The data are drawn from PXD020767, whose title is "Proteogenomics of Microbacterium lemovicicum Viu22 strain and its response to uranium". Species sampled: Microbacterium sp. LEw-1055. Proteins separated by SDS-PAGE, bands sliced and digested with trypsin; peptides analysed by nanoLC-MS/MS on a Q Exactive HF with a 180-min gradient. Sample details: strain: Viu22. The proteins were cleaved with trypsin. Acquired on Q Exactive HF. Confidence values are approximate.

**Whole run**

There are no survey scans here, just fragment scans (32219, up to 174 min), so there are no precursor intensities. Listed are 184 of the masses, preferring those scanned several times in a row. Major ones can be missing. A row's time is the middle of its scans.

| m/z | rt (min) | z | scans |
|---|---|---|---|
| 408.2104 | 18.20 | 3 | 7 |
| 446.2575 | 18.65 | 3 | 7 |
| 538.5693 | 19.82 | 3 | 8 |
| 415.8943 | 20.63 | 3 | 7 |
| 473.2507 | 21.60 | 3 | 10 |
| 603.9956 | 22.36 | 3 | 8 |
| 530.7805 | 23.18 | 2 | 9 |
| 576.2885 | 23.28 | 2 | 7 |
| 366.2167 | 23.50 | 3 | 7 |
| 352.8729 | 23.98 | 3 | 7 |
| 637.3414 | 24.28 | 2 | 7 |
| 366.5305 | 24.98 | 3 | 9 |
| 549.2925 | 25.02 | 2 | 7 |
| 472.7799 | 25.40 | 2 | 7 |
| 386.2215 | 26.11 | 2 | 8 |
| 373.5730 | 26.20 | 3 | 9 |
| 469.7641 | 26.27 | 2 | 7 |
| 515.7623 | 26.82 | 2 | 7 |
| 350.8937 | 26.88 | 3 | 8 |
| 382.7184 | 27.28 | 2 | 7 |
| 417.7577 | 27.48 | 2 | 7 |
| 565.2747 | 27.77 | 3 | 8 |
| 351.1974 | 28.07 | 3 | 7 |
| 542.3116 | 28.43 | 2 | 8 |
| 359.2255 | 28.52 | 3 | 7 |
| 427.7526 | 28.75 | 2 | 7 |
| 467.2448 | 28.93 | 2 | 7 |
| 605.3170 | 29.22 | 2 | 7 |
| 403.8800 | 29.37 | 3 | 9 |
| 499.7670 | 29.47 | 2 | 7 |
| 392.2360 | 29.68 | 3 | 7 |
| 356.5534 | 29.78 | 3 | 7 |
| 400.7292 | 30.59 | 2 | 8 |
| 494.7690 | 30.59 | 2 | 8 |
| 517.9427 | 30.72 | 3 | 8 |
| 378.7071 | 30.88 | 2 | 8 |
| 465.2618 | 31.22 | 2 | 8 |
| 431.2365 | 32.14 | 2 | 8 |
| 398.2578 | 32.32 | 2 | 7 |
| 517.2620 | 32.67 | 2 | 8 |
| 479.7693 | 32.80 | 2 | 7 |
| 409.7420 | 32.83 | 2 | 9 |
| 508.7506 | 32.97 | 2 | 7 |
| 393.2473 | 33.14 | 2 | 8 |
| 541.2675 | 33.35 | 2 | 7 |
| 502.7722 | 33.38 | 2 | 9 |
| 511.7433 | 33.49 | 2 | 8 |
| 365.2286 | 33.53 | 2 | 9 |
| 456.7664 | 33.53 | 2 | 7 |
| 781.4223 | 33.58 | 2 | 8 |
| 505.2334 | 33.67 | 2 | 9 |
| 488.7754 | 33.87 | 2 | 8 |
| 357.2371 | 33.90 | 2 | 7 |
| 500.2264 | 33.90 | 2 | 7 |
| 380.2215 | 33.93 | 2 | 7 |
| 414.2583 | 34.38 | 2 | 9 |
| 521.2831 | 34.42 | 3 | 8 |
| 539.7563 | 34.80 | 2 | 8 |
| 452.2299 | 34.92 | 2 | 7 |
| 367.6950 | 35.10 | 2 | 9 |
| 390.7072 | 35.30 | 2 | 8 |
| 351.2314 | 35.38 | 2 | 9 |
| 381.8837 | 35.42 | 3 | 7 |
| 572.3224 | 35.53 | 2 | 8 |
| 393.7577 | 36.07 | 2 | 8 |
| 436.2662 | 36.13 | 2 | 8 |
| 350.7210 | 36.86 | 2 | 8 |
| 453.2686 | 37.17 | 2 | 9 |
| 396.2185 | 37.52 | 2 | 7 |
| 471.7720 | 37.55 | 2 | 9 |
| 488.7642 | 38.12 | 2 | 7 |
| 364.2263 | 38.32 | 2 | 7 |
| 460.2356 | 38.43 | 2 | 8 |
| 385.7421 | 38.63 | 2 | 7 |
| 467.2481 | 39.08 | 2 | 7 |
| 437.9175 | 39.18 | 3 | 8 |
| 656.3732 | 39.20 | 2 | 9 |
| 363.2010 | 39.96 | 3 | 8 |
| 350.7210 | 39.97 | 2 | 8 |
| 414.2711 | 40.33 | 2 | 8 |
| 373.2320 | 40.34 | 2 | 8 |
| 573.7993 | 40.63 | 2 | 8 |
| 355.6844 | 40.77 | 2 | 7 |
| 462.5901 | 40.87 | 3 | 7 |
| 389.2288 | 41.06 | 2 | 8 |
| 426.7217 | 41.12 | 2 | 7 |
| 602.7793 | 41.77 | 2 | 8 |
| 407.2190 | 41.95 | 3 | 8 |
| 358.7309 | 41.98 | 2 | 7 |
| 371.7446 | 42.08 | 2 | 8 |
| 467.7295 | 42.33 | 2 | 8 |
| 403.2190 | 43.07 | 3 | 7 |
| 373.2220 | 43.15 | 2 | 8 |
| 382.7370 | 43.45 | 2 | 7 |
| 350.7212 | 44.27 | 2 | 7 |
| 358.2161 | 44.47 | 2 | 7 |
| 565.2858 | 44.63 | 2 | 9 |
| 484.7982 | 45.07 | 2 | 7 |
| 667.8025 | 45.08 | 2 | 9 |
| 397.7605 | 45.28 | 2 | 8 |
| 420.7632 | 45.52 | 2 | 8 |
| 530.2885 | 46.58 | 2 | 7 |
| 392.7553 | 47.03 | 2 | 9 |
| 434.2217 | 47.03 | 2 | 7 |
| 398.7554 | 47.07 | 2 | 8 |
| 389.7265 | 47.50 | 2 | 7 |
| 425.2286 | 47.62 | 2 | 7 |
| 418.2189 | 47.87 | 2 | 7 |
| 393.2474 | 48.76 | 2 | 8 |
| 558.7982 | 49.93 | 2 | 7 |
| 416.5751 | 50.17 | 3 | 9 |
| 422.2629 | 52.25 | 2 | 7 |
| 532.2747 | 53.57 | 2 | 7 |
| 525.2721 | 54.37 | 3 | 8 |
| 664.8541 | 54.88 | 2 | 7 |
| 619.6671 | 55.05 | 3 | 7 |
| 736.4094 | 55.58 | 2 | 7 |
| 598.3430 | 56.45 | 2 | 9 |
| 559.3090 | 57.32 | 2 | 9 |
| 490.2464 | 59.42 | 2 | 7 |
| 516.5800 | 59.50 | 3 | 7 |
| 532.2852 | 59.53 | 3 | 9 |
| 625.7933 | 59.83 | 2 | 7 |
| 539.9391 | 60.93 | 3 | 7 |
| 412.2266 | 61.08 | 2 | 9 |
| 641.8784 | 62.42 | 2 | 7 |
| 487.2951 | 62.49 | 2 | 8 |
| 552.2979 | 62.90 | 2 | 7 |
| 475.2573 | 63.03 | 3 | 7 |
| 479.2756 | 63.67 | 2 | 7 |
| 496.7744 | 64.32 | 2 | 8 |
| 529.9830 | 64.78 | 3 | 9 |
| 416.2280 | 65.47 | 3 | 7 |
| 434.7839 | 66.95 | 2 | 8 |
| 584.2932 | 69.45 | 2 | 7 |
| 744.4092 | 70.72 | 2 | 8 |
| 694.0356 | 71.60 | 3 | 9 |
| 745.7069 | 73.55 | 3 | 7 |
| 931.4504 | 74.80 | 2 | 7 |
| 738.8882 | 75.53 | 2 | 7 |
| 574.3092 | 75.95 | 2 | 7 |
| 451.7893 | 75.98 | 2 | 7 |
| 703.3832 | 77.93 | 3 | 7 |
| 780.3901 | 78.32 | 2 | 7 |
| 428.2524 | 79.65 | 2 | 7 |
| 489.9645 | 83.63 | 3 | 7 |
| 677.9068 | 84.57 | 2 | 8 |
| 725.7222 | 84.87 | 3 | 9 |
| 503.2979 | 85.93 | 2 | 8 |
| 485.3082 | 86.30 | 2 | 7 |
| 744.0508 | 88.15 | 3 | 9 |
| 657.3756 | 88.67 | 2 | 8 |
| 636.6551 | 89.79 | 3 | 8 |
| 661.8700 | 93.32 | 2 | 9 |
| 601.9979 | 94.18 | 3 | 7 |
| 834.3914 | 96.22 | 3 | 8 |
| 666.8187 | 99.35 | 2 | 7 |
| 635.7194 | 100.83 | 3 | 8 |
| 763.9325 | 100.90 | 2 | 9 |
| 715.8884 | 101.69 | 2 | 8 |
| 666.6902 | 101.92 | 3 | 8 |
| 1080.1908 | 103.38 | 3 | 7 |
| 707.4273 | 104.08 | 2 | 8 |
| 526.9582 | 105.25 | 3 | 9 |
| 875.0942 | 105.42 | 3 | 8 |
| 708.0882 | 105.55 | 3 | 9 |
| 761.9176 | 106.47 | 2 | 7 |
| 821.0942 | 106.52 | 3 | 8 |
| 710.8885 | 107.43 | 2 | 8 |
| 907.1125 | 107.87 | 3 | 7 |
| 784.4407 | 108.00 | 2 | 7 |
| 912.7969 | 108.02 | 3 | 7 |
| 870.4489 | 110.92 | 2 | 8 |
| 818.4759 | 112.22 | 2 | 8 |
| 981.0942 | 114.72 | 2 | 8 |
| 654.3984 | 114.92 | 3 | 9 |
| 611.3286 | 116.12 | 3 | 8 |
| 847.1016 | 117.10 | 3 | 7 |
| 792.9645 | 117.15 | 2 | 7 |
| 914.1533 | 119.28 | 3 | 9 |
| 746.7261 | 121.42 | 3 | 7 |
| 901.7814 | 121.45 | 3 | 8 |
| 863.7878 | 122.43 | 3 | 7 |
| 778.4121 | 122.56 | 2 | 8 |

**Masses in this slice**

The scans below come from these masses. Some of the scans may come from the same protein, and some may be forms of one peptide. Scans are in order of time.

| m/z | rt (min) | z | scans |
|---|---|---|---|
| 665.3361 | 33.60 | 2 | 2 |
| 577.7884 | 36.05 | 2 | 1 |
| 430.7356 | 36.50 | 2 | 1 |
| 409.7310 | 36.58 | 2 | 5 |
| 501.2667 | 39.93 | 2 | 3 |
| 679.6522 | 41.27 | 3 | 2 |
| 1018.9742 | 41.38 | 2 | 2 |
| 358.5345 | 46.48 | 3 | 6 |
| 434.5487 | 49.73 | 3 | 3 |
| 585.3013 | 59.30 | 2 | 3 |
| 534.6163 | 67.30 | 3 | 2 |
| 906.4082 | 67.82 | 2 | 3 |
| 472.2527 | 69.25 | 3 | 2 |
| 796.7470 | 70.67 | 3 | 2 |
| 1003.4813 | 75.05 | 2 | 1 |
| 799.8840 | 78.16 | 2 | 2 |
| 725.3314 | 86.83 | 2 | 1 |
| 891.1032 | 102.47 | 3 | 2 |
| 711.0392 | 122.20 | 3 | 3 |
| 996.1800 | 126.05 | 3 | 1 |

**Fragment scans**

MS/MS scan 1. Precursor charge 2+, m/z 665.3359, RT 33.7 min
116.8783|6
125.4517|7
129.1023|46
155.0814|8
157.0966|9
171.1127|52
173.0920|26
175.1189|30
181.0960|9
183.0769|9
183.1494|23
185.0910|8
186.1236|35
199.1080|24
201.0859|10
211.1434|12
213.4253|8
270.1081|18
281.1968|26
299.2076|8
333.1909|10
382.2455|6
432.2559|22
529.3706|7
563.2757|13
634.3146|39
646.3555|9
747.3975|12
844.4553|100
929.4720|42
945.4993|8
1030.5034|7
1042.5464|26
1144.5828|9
Assignment: EASPTPLATEGTR, high, 99%
Marked peaks:
116.8783|6 unknown
125.4517|7 unknown
129.1023|46 unknown
155.0814|8 unknown
157.0966|9 internal SP-CO
171.1127|52 internal PT-CO
173.0920|26 a2
175.1189|30 y1
181.0960|9 internal PT-H2O
183.0769|9 b2-H2O
183.1494|23 internal PL-CO
185.0910|8 internal SP
186.1236|35 unknown
199.1080|24 internal PT
201.0859|10 b2
211.1434|12 internal PL
213.4253|8 unknown
270.1081|18 b3-H2O
281.1968|26 unknown
299.2076|8 unknown
333.1909|10 y3
382.2455|6 unknown
432.2559|22 unknown
529.3706|7 unknown
563.2757|13 y5
634.3146|39 y6
646.3555|9 unknown
747.3975|12 y7
844.4553|100 y8
929.4720|42 unknown
945.4993|8 y9
1030.5034|7 unknown
1042.5464|26 y10
1144.5828|9 unknown
Another precursor seems to contribute: GKLTPADVDGTVR, charge 2, m/z 664.86; its peaks: 186.1236 = b2, 299.2076 = b3, 432.2559 = y4, 646.3555 = y6, 929.4720 = y9

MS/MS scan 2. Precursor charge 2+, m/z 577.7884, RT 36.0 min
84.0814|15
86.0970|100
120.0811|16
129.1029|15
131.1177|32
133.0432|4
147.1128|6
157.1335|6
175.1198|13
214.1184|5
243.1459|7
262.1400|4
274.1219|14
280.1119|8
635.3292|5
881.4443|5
Assignment: IC(cam)FVNKMDK, high, 99%
Marked peaks:
84.0814|15 K-NH3 immonium
86.0970|100 L/I immonium
120.0811|16 F immonium
129.1029|15 y1-H2O
131.1177|32 unknown
133.0432|4 C(cam) immonium
147.1128|6 y1
157.1335|6 unknown
175.1198|13 unknown
214.1184|5 internal VN
243.1459|7 internal NK
262.1400|4 y2
274.1219|14 b2
280.1119|8 unknown
635.3292|5 unknown
881.4443|5 unknown

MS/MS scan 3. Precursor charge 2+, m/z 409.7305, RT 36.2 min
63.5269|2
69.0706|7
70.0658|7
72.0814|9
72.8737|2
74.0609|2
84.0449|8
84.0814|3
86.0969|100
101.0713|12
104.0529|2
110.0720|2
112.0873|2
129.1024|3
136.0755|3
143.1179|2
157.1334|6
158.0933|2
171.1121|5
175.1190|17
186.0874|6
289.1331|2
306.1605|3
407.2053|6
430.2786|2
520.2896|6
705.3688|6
Assignment: IGQLTMR, high, 99%
Marked peaks:
63.5269|2 unknown
69.0706|7 unknown
70.0658|7 unknown
72.0814|9 unknown
72.8737|2 unknown
74.0609|2 T immonium
84.0449|8 Q-NH3 immonium
84.0814|3 unknown
86.0969|100 L/I immonium
101.0713|12 Q immonium
104.0529|2 M immonium
110.0720|2 unknown
112.0873|2 R-NH3 immonium
129.1024|3 unknown
136.0755|3 unknown
143.1179|2 a2
157.1334|6 unknown
158.0933|2 y1-NH3
171.1121|5 b2
175.1190|17 y1
186.0874|6 internal GQ
289.1331|2 y2-NH3
306.1605|3 y2
407.2053|6 y3
430.2786|2 unknown
520.2896|6 y4
705.3688|6 y6

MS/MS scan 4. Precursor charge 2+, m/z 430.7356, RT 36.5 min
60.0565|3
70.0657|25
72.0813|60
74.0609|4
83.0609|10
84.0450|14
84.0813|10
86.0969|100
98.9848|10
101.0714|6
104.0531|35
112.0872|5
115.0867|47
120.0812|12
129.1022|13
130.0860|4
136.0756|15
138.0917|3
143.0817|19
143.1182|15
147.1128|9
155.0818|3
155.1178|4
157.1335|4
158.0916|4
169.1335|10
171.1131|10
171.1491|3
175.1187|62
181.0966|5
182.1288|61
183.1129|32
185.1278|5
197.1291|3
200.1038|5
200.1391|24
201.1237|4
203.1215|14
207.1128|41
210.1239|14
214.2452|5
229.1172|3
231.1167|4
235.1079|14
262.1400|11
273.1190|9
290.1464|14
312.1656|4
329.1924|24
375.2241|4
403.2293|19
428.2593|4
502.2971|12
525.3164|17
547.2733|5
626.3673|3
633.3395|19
Assignment: QVMVIDR, fairly high, 90%; SFTPVPGR, very low, 10%
Different peptides fit this precursor.
Marked peaks for the first candidate:
60.0565|3 unknown
70.0657|25 unknown
72.0813|60 V immonium
74.0609|4 unknown
83.0609|10 unknown
84.0450|14 Q-NH3 immonium
84.0813|10 unknown
86.0969|100 L/I immonium
98.9848|10 unknown
101.0714|6 a1
104.0531|35 M immonium
112.0872|5 R-NH3 immonium
115.0867|47 unknown
120.0812|12 unknown
129.1022|13 unknown
130.0860|4 unknown
136.0756|15 unknown
138.0917|3 unknown
143.0817|19 unknown
143.1182|15 unknown
147.1128|9 unknown
155.0818|3 unknown
155.1178|4 unknown
157.1335|4 unknown
158.0916|4 y1-NH3
169.1335|10 unknown
171.1131|10 unknown
171.1491|3 unknown
175.1187|62 y1
181.0966|5 unknown
182.1288|61 unknown
183.1129|32 unknown
185.1278|5 unknown
197.1291|3 unknown
200.1038|5 unknown
200.1391|24 a2
201.1237|4 internal ID-CO
203.1215|14 internal VM-CO
207.1128|41 unknown
210.1239|14 b2-H2O
214.2452|5 unknown
229.1172|3 internal ID
231.1167|4 internal VM
235.1079|14 unknown
262.1400|11 unknown
273.1190|9 y2-NH3
290.1464|14 y2
312.1656|4 unknown
329.1924|24 unknown
375.2241|4 unknown
403.2293|19 y3
428.2593|4 unknown
502.2971|12 y4
525.3164|17 unknown
547.2733|5 unknown
626.3673|3 unknown
633.3395|19 y5

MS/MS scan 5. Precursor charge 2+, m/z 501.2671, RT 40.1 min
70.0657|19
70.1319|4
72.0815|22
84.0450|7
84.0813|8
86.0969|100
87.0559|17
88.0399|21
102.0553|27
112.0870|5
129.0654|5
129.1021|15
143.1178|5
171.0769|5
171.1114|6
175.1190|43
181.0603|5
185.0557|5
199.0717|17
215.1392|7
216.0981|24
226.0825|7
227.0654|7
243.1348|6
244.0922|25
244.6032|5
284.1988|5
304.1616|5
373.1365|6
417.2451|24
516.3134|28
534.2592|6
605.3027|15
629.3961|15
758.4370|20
Assignment: NEEIVIER, high, 99%
Marked peaks:
70.0657|19 unknown
70.1319|4 unknown
72.0815|22 V immonium
84.0450|7 E-H2O immonium
84.0813|8 unknown
86.0969|100 L/I immonium
87.0559|17 a1
88.0399|21 unknown
102.0553|27 E immonium
112.0870|5 R-NH3 immonium
129.0654|5 unknown
129.1021|15 unknown
143.1178|5 unknown
171.0769|5 unknown
171.1114|6 unknown
175.1190|43 y1
181.0603|5 unknown
185.0557|5 unknown
199.0717|17 unknown
215.1392|7 internal EI-CO
216.0981|24 a2
226.0825|7 b2-H2O
227.0654|7 b2-NH3
243.1348|6 internal EI
244.0922|25 b2
244.6032|5 unknown
284.1988|5 unknown
304.1616|5 y2
373.1365|6 b3
417.2451|24 y3
516.3134|28 y4
534.2592|6 unknown
605.3027|15 unknown
629.3961|15 y5
758.4370|20 y6

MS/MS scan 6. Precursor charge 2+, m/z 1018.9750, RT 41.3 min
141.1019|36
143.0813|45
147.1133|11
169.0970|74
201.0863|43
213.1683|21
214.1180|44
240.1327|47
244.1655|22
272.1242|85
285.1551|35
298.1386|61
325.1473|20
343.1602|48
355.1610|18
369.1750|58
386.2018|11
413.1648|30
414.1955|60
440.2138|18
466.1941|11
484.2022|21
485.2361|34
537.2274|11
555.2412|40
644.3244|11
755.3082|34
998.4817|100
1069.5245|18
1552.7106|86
Assignment: AAAEAAPAEDAAPAADEAEAPK, fairly high, 90%
Marked peaks:
141.1019|36 internal AP-CO
143.0813|45 b2
147.1133|11 y1
169.0970|74 internal AP
201.0863|43 internal AE
213.1683|21 unknown
214.1180|44 b3
240.1327|47 internal AAP
244.1655|22 y2
272.1242|85 internal AAE
285.1551|35 unknown
298.1386|61 internal PAE
325.1473|20 b4-H2O
343.1602|48 b4
355.1610|18 internal DAAP
369.1750|58 internal EAAP
386.2018|11 a5
413.1648|30 internal PAED
414.1955|60 b5
440.2138|18 unknown
466.1941|11 unknown
484.2022|21 internal PAEDA
485.2361|34 b6
537.2274|11 unknown
555.2412|40 internal PAEDAA
644.3244|11 y6
755.3082|34 unknown
998.4817|100 y10
1069.5245|18 y11
1552.7106|86 y16

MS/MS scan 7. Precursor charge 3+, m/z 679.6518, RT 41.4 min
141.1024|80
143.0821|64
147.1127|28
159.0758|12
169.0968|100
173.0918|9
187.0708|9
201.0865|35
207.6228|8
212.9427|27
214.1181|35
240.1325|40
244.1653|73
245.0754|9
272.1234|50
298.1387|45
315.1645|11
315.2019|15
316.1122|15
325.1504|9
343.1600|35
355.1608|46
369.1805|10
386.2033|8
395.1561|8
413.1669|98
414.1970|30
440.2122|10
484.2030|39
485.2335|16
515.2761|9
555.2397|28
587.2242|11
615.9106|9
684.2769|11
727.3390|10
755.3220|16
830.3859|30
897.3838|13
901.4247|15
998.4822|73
Same neutral mass as scan 6, at another charge and at about the same time. Shared peaks include that scan's b2, b3, b4, b5, b6, y1, y2 and y10.
Assignment: AAAEAAPAEDAAPAADEAEAPK, high, 99%
Marked peaks:
141.1024|80 unknown
143.0821|64 b2
147.1127|28 y1
159.0758|12 unknown
169.0968|100 unknown
173.0918|9 unknown
187.0708|9 unknown
201.0865|35 unknown
207.6228|8 unknown
212.9427|27 unknown
214.1181|35 b3
240.1325|40 internal AAP
244.1653|73 y2
245.0754|9 unknown
272.1234|50 internal AAE
298.1387|45 internal PAE
315.1645|11 a4
315.2019|15 y3
316.1122|15 internal AED
325.1504|9 b4-H2O
343.1600|35 b4
355.1608|46 internal DAAP
369.1805|10 unknown
386.2033|8 a5
395.1561|8 unknown
413.1669|98 internal PAED
414.1970|30 b5
440.2122|10 unknown
484.2030|39 internal PAEDA
485.2335|16 b6
515.2761|9 y5
555.2397|28 internal PAEDAA
587.2242|11 unknown
615.9106|9 unknown
684.2769|11 unknown
727.3390|10 unknown
755.3220|16 unknown
830.3859|30 y8
897.3838|13 unknown
901.4247|15 y9
998.4822|73 y10

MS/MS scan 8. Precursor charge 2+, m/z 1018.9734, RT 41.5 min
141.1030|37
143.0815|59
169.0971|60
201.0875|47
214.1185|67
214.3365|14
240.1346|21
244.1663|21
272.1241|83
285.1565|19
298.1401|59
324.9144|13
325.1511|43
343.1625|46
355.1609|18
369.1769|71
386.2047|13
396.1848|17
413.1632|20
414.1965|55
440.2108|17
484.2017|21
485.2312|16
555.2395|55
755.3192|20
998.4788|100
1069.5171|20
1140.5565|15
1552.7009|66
The same neutral mass as scan 7, in a different charge state and at about the same time. The peaks in common include scan 7's b2, b3, b4, b5, b6, y2 and y10.
Assignment: AAAEAAPAEDAAPAADEAEAPK, fairly high, 90%
Marked peaks:
141.1030|37 internal AP-CO
143.0815|59 b2
169.0971|60 internal AP
201.0875|47 internal AE
214.1185|67 b3
214.3365|14 unknown
240.1346|21 internal AAP
244.1663|21 y2
272.1241|83 internal AAE
285.1565|19 unknown
298.1401|59 internal PAE
324.9144|13 unknown
325.1511|43 b4-H2O
343.1625|46 b4
355.1609|18 internal DAAP
369.1769|71 internal EAAP
386.2047|13 a5
396.1848|17 b5-H2O
413.1632|20 internal PAED
414.1965|55 b5
440.2108|17 unknown
484.2017|21 internal PAEDA
485.2312|16 b6
555.2395|55 internal PAEDAA
755.3192|20 unknown
998.4788|100 y10
1069.5171|20 y11
1140.5565|15 y12
1552.7009|66 y16

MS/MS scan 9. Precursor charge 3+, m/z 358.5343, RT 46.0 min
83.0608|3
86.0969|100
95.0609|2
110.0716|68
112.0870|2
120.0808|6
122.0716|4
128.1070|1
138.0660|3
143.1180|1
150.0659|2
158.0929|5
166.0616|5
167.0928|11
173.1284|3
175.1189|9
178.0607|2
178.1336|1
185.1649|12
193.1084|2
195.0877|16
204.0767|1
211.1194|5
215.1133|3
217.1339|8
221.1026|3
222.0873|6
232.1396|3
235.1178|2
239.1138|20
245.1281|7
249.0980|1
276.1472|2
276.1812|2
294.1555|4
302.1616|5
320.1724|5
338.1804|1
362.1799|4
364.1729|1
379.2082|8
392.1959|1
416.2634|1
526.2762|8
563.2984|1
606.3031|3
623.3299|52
Assignment: IVTHPFFGR, high, 99%
Marked peaks:
83.0608|3 unknown
86.0969|100 L/I immonium
95.0609|2 unknown
110.0716|68 H immonium
112.0870|2 R-NH3 immonium
120.0808|6 F immonium
122.0716|4 unknown
128.1070|1 unknown
138.0660|3 unknown
143.1180|1 unknown
150.0659|2 unknown
158.0929|5 y1-NH3
166.0616|5 unknown
167.0928|11 unknown
173.1284|3 unknown
175.1189|9 y1
178.0607|2 unknown
178.1336|1 unknown
185.1649|12 a2
193.1084|2 unknown
195.0877|16 unknown
204.0767|1 unknown
211.1194|5 internal TH-CO
215.1133|3 y2-NH3
217.1339|8 b4-H2O²⁺
221.1026|3 internal TH-H2O
222.0873|6 unknown
232.1396|3 y2
235.1178|2 internal HP
239.1138|20 internal TH
245.1281|7 internal PF
249.0980|1 unknown
276.1472|2 unknown
276.1812|2 unknown
294.1555|4 unknown
302.1616|5 unknown
320.1724|5 internal VTH-H2O
338.1804|1 internal VTH
362.1799|4 y3-NH3
364.1729|1 unknown
379.2082|8 y3
392.1959|1 internal PFF
416.2634|1 unknown
526.2762|8 y4
563.2984|1 unknown
606.3031|3 y5-NH3
623.3299|52 y5

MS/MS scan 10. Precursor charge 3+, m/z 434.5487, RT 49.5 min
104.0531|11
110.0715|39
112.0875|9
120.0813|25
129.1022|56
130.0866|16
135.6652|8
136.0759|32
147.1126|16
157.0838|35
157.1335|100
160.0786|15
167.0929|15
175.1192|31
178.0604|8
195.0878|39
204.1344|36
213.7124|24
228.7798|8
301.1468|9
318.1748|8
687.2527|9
Assignment: no reliable match

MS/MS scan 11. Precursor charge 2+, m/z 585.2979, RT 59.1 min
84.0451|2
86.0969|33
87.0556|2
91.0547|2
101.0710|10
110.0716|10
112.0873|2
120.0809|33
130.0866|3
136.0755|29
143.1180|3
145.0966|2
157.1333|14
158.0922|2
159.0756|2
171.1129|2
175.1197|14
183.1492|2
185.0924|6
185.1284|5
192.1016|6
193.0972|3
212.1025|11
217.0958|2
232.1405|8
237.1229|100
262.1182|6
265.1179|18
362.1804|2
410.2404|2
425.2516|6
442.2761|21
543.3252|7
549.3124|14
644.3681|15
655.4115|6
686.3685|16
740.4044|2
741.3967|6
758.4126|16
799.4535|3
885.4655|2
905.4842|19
Assignment: TYFNTTPLGR, fairly high, 90%
Marked peaks:
84.0451|2 unknown
86.0969|33 L/I immonium
87.0556|2 N immonium
91.0547|2 unknown
101.0710|10 unknown
110.0716|10 unknown
112.0873|2 R-NH3 immonium
120.0809|33 F immonium
130.0866|3 unknown
136.0755|29 Y immonium
143.1180|3 internal LG-CO
145.0966|2 unknown
157.1333|14 unknown
158.0922|2 y1-NH3
159.0756|2 unknown
171.1129|2 internal LG
175.1197|14 y1
183.1492|2 unknown
185.0924|6 unknown
185.1284|5 unknown
192.1016|6 unknown
193.0972|3 unknown
212.1025|11 unknown
217.0958|2 unknown
232.1405|8 y2
237.1229|100 a2
262.1182|6 internal FN
265.1179|18 b2
362.1804|2 unknown
410.2404|2 unknown
425.2516|6 y4-NH3
442.2761|21 y4
543.3252|7 y5
549.3124|14 unknown
644.3681|15 y6
655.4115|6 unknown
686.3685|16 unknown
740.4044|2 y7-H2O
741.3967|6 y7-NH3
758.4126|16 y7
799.4535|3 unknown
885.4655|2 unknown
905.4842|19 y8

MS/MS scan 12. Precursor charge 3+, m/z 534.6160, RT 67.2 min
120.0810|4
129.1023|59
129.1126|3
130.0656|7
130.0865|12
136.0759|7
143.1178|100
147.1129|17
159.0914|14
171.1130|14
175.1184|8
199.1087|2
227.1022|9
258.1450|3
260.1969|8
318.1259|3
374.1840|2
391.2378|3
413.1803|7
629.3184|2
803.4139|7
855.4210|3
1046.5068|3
Assignment: GISGLKNEPEWMLK, high, 99%
Marked peaks:
120.0810|4 unknown
129.1023|59 y1-H2O
129.1126|3 unknown
130.0656|7 unknown
130.0865|12 y1-NH3
136.0759|7 unknown
143.1178|100 a2
147.1129|17 y1
159.0914|14 W immonium
171.1130|14 b2
175.1184|8 unknown
199.1087|2 internal EP-CO
227.1022|9 internal EP
258.1450|3 b3
260.1969|8 y2
318.1259|3 internal WM
374.1840|2 unknown
391.2378|3 y3
413.1803|7 internal PEW
629.3184|2 unknown
803.4139|7 y6
855.4210|3 unknown
1046.5068|3 y8

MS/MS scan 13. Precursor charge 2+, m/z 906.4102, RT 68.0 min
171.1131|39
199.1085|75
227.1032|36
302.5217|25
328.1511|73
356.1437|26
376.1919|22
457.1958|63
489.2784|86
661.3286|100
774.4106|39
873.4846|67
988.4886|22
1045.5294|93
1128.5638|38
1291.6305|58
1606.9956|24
Assignment: TPEEYM(ox)GDVIGDLNSR, high, 99%
Marked peaks:
171.1131|39 a2
199.1085|75 b2
227.1032|36 internal PE
302.5217|25 unknown
328.1511|73 b3
356.1437|26 internal PEE
376.1919|22 y3
457.1958|63 b4
489.2784|86 y4
661.3286|100 y6
774.4106|39 y7
873.4846|67 y8
988.4886|22 unknown
1045.5294|93 y10
1128.5638|38 y11-CH4SO
1291.6305|58 y12-CH4SO
1606.9956|24 unknown

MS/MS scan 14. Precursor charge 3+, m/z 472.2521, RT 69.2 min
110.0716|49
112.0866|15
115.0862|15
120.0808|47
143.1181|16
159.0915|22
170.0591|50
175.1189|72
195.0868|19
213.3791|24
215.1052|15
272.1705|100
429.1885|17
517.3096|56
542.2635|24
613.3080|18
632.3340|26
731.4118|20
Assignment: HGYAIAAVDAALSR, high, 99%
Marked peaks:
110.0716|49 H immonium
112.0866|15 R-NH3 immonium
115.0862|15 unknown
120.0808|47 unknown
143.1181|16 unknown
159.0915|22 unknown
170.0591|50 unknown
175.1189|72 y1
195.0868|19 b2
213.3791|24 unknown
215.1052|15 unknown
272.1705|100 unknown
429.1885|17 b4
517.3096|56 y5
542.2635|24 b5
613.3080|18 b6
632.3340|26 y6
731.4118|20 y7

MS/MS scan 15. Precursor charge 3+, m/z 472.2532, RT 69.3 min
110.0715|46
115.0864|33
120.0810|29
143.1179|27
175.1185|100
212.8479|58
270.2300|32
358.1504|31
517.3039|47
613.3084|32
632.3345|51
The same precursor as scan 14 and at about the same time. Recurring here: that scan's b6, y1, y5 and y6.
Assignment: HGYAIAAVDAALSR, fairly high, 90%
Marked peaks:
110.0715|46 H immonium
115.0864|33 unknown
120.0810|29 unknown
143.1179|27 unknown
175.1185|100 y1
212.8479|58 unknown
270.2300|32 unknown
358.1504|31 b3
517.3039|47 y5
613.3084|32 b6
632.3345|51 y6

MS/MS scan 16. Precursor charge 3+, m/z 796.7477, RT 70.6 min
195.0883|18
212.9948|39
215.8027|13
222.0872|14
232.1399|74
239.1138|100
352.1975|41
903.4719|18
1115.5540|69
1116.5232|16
Assignment: THLVHDKLDLTPDGTIWVDGR, fairly high, 90%
Marked peaks:
195.0883|18 unknown
212.9948|39 unknown
215.8027|13 unknown
222.0872|14 unknown
232.1399|74 y2
239.1138|100 b2
352.1975|41 b3
903.4719|18 y8
1115.5540|69 y10
1116.5232|16 unknown

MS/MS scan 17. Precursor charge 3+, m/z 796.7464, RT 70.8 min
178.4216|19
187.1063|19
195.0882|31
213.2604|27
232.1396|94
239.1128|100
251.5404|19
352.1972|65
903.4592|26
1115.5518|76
The same precursor as scan 16 and at about the same time. Shared peaks include scan 16's b2, b3, y2, y8 and y10.
Assignment: THLVHDKLDLTPDGTIWVDGR, fairly high, 90%
Marked peaks:
178.4216|19 unknown
187.1063|19 unknown
195.0882|31 unknown
213.2604|27 unknown
232.1396|94 y2
239.1128|100 b2
251.5404|19 unknown
352.1972|65 b3
903.4592|26 y8
1115.5518|76 y10

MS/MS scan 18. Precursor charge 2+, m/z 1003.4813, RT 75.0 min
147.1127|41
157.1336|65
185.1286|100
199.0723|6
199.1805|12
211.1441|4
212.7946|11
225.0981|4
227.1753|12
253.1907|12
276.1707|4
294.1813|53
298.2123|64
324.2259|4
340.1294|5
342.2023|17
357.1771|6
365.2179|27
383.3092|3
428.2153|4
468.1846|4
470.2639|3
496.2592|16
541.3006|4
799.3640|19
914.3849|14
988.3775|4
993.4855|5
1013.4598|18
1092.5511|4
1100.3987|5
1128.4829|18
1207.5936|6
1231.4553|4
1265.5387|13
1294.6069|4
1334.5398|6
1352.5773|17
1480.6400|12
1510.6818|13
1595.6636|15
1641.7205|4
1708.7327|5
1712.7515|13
Assignment: AILLDGASHDVDSSEMAFK, high, 99%
Marked peaks:
147.1127|41 y1
157.1336|65 a2
185.1286|100 b2
199.0723|6 unknown
199.1805|12 internal IL-CO
211.1441|4 unknown
212.7946|11 unknown
225.0981|4 internal SH
227.1753|12 internal IL
253.1907|12 unknown
276.1707|4 y2-H2O
294.1813|53 y2
298.2123|64 b3
324.2259|4 unknown
340.1294|5 unknown
342.2023|17 internal LLD
357.1771|6 internal LDGA
365.2179|27 y3
383.3092|3 unknown
428.2153|4 unknown
468.1846|4 unknown
470.2639|3 unknown
496.2592|16 y4
541.3006|4 unknown
799.3640|19 y7
914.3849|14 y8
988.3775|4 unknown
993.4855|5 b10
1013.4598|18 y9
1092.5511|4 b11
1100.3987|5 unknown
1128.4829|18 y10
1207.5936|6 b12
1231.4553|4 unknown
1265.5387|13 y11
1294.6069|4 b13
1334.5398|6 unknown
1352.5773|17 y12
1480.6400|12 y14
1510.6818|13 b15
1595.6636|15 y15
1641.7205|4 b16
1708.7327|5 y16
1712.7515|13 b17

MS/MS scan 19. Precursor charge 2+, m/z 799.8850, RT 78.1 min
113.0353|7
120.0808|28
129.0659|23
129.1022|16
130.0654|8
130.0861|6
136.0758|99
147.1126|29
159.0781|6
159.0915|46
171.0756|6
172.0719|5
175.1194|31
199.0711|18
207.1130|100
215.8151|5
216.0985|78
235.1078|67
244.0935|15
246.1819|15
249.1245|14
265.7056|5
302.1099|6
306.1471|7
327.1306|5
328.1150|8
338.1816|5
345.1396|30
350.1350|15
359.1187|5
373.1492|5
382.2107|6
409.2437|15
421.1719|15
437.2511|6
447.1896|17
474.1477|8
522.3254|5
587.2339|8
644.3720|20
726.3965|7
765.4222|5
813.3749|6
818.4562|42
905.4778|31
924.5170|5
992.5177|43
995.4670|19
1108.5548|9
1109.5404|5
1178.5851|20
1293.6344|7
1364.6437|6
Assignment: AYADWSSPVNAVYR, high, 99%
Marked peaks:
113.0353|7 unknown
120.0808|28 unknown
129.0659|23 unknown
129.1022|16 unknown
130.0654|8 unknown
130.0861|6 unknown
136.0758|99 Y immonium
147.1126|29 unknown
159.0781|6 unknown
159.0915|46 W immonium
171.0756|6 unknown
172.0719|5 unknown
175.1194|31 y1
199.0711|18 unknown
207.1130|100 a2
215.8151|5 unknown
216.0985|78 unknown
235.1078|67 b2
244.0935|15 unknown
246.1819|15 unknown
249.1245|14 unknown
265.7056|5 unknown
302.1099|6 unknown
306.1471|7 b3
327.1306|5 unknown
328.1150|8 unknown
338.1816|5 y2
345.1396|30 unknown
350.1350|15 internal YAD
359.1187|5 unknown
373.1492|5 internal ADW
382.2107|6 internal PVNA
409.2437|15 unknown
421.1719|15 b4
437.2511|6 y3
447.1896|17 unknown
474.1477|8 unknown
522.3254|5 unknown
587.2339|8 unknown
644.3720|20 unknown
726.3965|7 unknown
765.4222|5 unknown
813.3749|6 unknown
818.4562|42 y7
905.4778|31 y8
924.5170|5 unknown
992.5177|43 y9
995.4670|19 unknown
1108.5548|9 unknown
1109.5404|5 unknown
1178.5851|20 y10
1293.6344|7 y11
1364.6437|6 y12

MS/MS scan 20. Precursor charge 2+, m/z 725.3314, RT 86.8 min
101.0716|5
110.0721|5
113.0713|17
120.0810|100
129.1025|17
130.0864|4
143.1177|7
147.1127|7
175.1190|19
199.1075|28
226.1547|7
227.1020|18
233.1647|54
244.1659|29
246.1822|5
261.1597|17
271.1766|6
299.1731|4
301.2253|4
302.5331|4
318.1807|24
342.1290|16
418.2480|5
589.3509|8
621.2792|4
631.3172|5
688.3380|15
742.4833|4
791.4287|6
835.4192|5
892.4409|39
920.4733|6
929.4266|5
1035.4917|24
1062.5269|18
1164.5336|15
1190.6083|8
Assignment: GMPEDEAMAMIVR, fairly high, 90%
Marked peaks:
101.0716|5 unknown
110.0721|5 unknown
113.0713|17 unknown
120.0810|100 unknown
129.1025|17 unknown
130.0864|4 unknown
143.1177|7 unknown
147.1127|7 unknown
175.1190|19 y1
199.1075|28 unknown
226.1547|7 unknown
227.1020|18 unknown
233.1647|54 unknown
244.1659|29 unknown
246.1822|5 unknown
261.1597|17 unknown
271.1766|6 unknown
299.1731|4 unknown
301.2253|4 unknown
302.5331|4 unknown
318.1807|24 unknown
342.1290|16 unknown
418.2480|5 unknown
589.3509|8 y5
621.2792|4 unknown
631.3172|5 unknown
688.3380|15 unknown
742.4833|4 unknown
791.4287|6 y7
835.4192|5 unknown
892.4409|39 unknown
920.4733|6 y8
929.4266|5 unknown
1035.4917|24 y9
1062.5269|18 unknown
1164.5336|15 y10
1190.6083|8 unknown
Another precursor seems to contribute: FLGAGIGFGGGC(cam)LPK, charge 2, m/z 725.88; its peaks: 147.1127 = y1, 244.1659 = y2, 261.1597 = b2, 318.1807 = b3, 835.4192 = y8, 892.4409 = y9, 1190.6083 = y13

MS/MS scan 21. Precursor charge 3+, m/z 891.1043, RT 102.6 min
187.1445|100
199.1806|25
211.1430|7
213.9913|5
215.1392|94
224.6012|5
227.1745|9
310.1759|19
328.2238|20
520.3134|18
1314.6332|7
Assignment: TLIIADEDSYVHYIEGC(cam)TAPIYK, low, 60%; another sequence or form, low, 40%
Marked peaks:
187.1445|100 a2
199.1806|25 internal LI-CO
211.1430|7 internal PI
213.9913|5 unknown
215.1392|94 b2
224.6012|5 unknown
227.1745|9 internal LI
310.1759|19 y2
328.2238|20 b3
520.3134|18 y4
1314.6332|7 y11

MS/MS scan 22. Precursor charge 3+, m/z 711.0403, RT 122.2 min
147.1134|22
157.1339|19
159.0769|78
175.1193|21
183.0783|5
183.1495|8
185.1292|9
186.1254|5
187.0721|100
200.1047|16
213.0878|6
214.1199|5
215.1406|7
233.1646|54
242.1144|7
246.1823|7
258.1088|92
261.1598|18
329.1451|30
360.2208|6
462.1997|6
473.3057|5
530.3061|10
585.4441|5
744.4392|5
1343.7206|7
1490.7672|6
Assignment: DAAALAQFDEILRDELNVK, high, 99%
Marked peaks:
147.1134|22 y1
157.1339|19 internal AL-CO
159.0769|78 a2
175.1193|21 unknown
183.0783|5 unknown
183.1495|8 unknown
185.1292|9 internal AL
186.1254|5 internal NV-CO
187.0721|100 b2
200.1047|16 internal AQ
213.0878|6 unknown
214.1199|5 internal NV
215.1406|7 unknown
233.1646|54 unknown
242.1144|7 unknown
246.1823|7 y2
258.1088|92 b3
261.1598|18 unknown
329.1451|30 b4
360.2208|6 y3
462.1997|6 internal AQFD
473.3057|5 y4
530.3061|10 unknown
585.4441|5 unknown
744.4392|5 unknown
1343.7206|7 y11
1490.7672|6 y12

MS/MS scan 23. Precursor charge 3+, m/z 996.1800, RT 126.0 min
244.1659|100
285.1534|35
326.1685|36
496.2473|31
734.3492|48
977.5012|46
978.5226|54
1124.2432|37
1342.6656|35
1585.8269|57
Assignment: GVQPMLDAVVDYLPSPLDVPAIEAHDPK, low, 60%; another sequence or form, low, 40%
Marked peaks:
244.1659|100 y2
285.1534|35 b3
326.1685|36 internal PLD
496.2473|31 y4
734.3492|48 unknown
977.5012|46 y9
978.5226|54 unknown
1124.2432|37 unknown
1342.6656|35 y25-H2O²⁺
1585.8269|57 y15

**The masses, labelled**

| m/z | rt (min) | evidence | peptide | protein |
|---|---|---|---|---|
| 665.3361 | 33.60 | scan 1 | EASPTPLATEGTR | - |
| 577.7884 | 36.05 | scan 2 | IC(cam)FVNKMDK | fusA |
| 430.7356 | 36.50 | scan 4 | QVMVIDR | ferredoxin--NADP(+) reductase (A0AAJ5SKX8) |
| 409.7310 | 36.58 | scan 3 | IGQLTMR | argG |
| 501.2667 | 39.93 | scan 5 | NEEIVIER | a variant or close relative of fusA |
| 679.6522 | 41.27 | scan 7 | AAAEAAPAEDAAPAADEAEAPK | - |
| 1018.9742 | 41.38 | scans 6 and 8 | AAAEAAPAEDAAPAADEAEAPK | - |
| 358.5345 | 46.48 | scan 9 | IVTHPFFGR | fusA |
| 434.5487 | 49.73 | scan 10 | not assigned | - |
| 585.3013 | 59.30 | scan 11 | TYFNTTPLGR | argG |
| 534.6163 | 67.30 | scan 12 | GISGLKNEPEWMLK | a variant or close relative of Fe-S cluster assembly protein SufB (A0A147F5H7) |
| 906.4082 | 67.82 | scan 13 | TPEEYM(ox)GDVIGDLNSR | fusA |
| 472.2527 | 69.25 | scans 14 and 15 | HGYAIAAVDAALSR | - |
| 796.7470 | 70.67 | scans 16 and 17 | THLVHDKLDLTPDGTIWVDGR | - |
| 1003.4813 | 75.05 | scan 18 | AILLDGASHDVDSSEMAFK | fusA |
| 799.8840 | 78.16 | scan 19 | AYADWSSPVNAVYR | - |
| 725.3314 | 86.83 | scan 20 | GMPEDEAMAMIVR | a variant or close relative of Fe-S cluster assembly protein SufB (A0A147F5H7) |
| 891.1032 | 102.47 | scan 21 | TLIIADEDSYVHYIEGC(cam)TAPIYK (uncertain) | Fe-S cluster assembly protein SufB (A0A147F5H7), if the peptide is right |
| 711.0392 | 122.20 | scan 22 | DAAALAQFDEILRDELNVK | - |
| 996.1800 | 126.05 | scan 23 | GVQPMLDAVVDYLPSPLDVPAIEAHDPK (uncertain) | fusA, if the peptide is right |

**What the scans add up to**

- Scans 2, 5, 9, 13 and 18: 5 peptides of Elongation factor G (fusA, A0A4Y3QGD4, Microbacterium testaceum) or of its close relatives. Scan 23 may belong here too.
- Scans 3 and 11: 2 peptides of Argininosuccinate synthase (argG, A0A147F572, Microbacterium testaceum). These scans cover residues 98-107 and 403-409 of its 480 residues.
- Scans 12 and 20: 2 peptides of Fe-S cluster assembly protein SufB (RSA3_12935, A0A147F5H7, Microbacterium testaceum) or of its close relatives. Scan 21 may belong here too.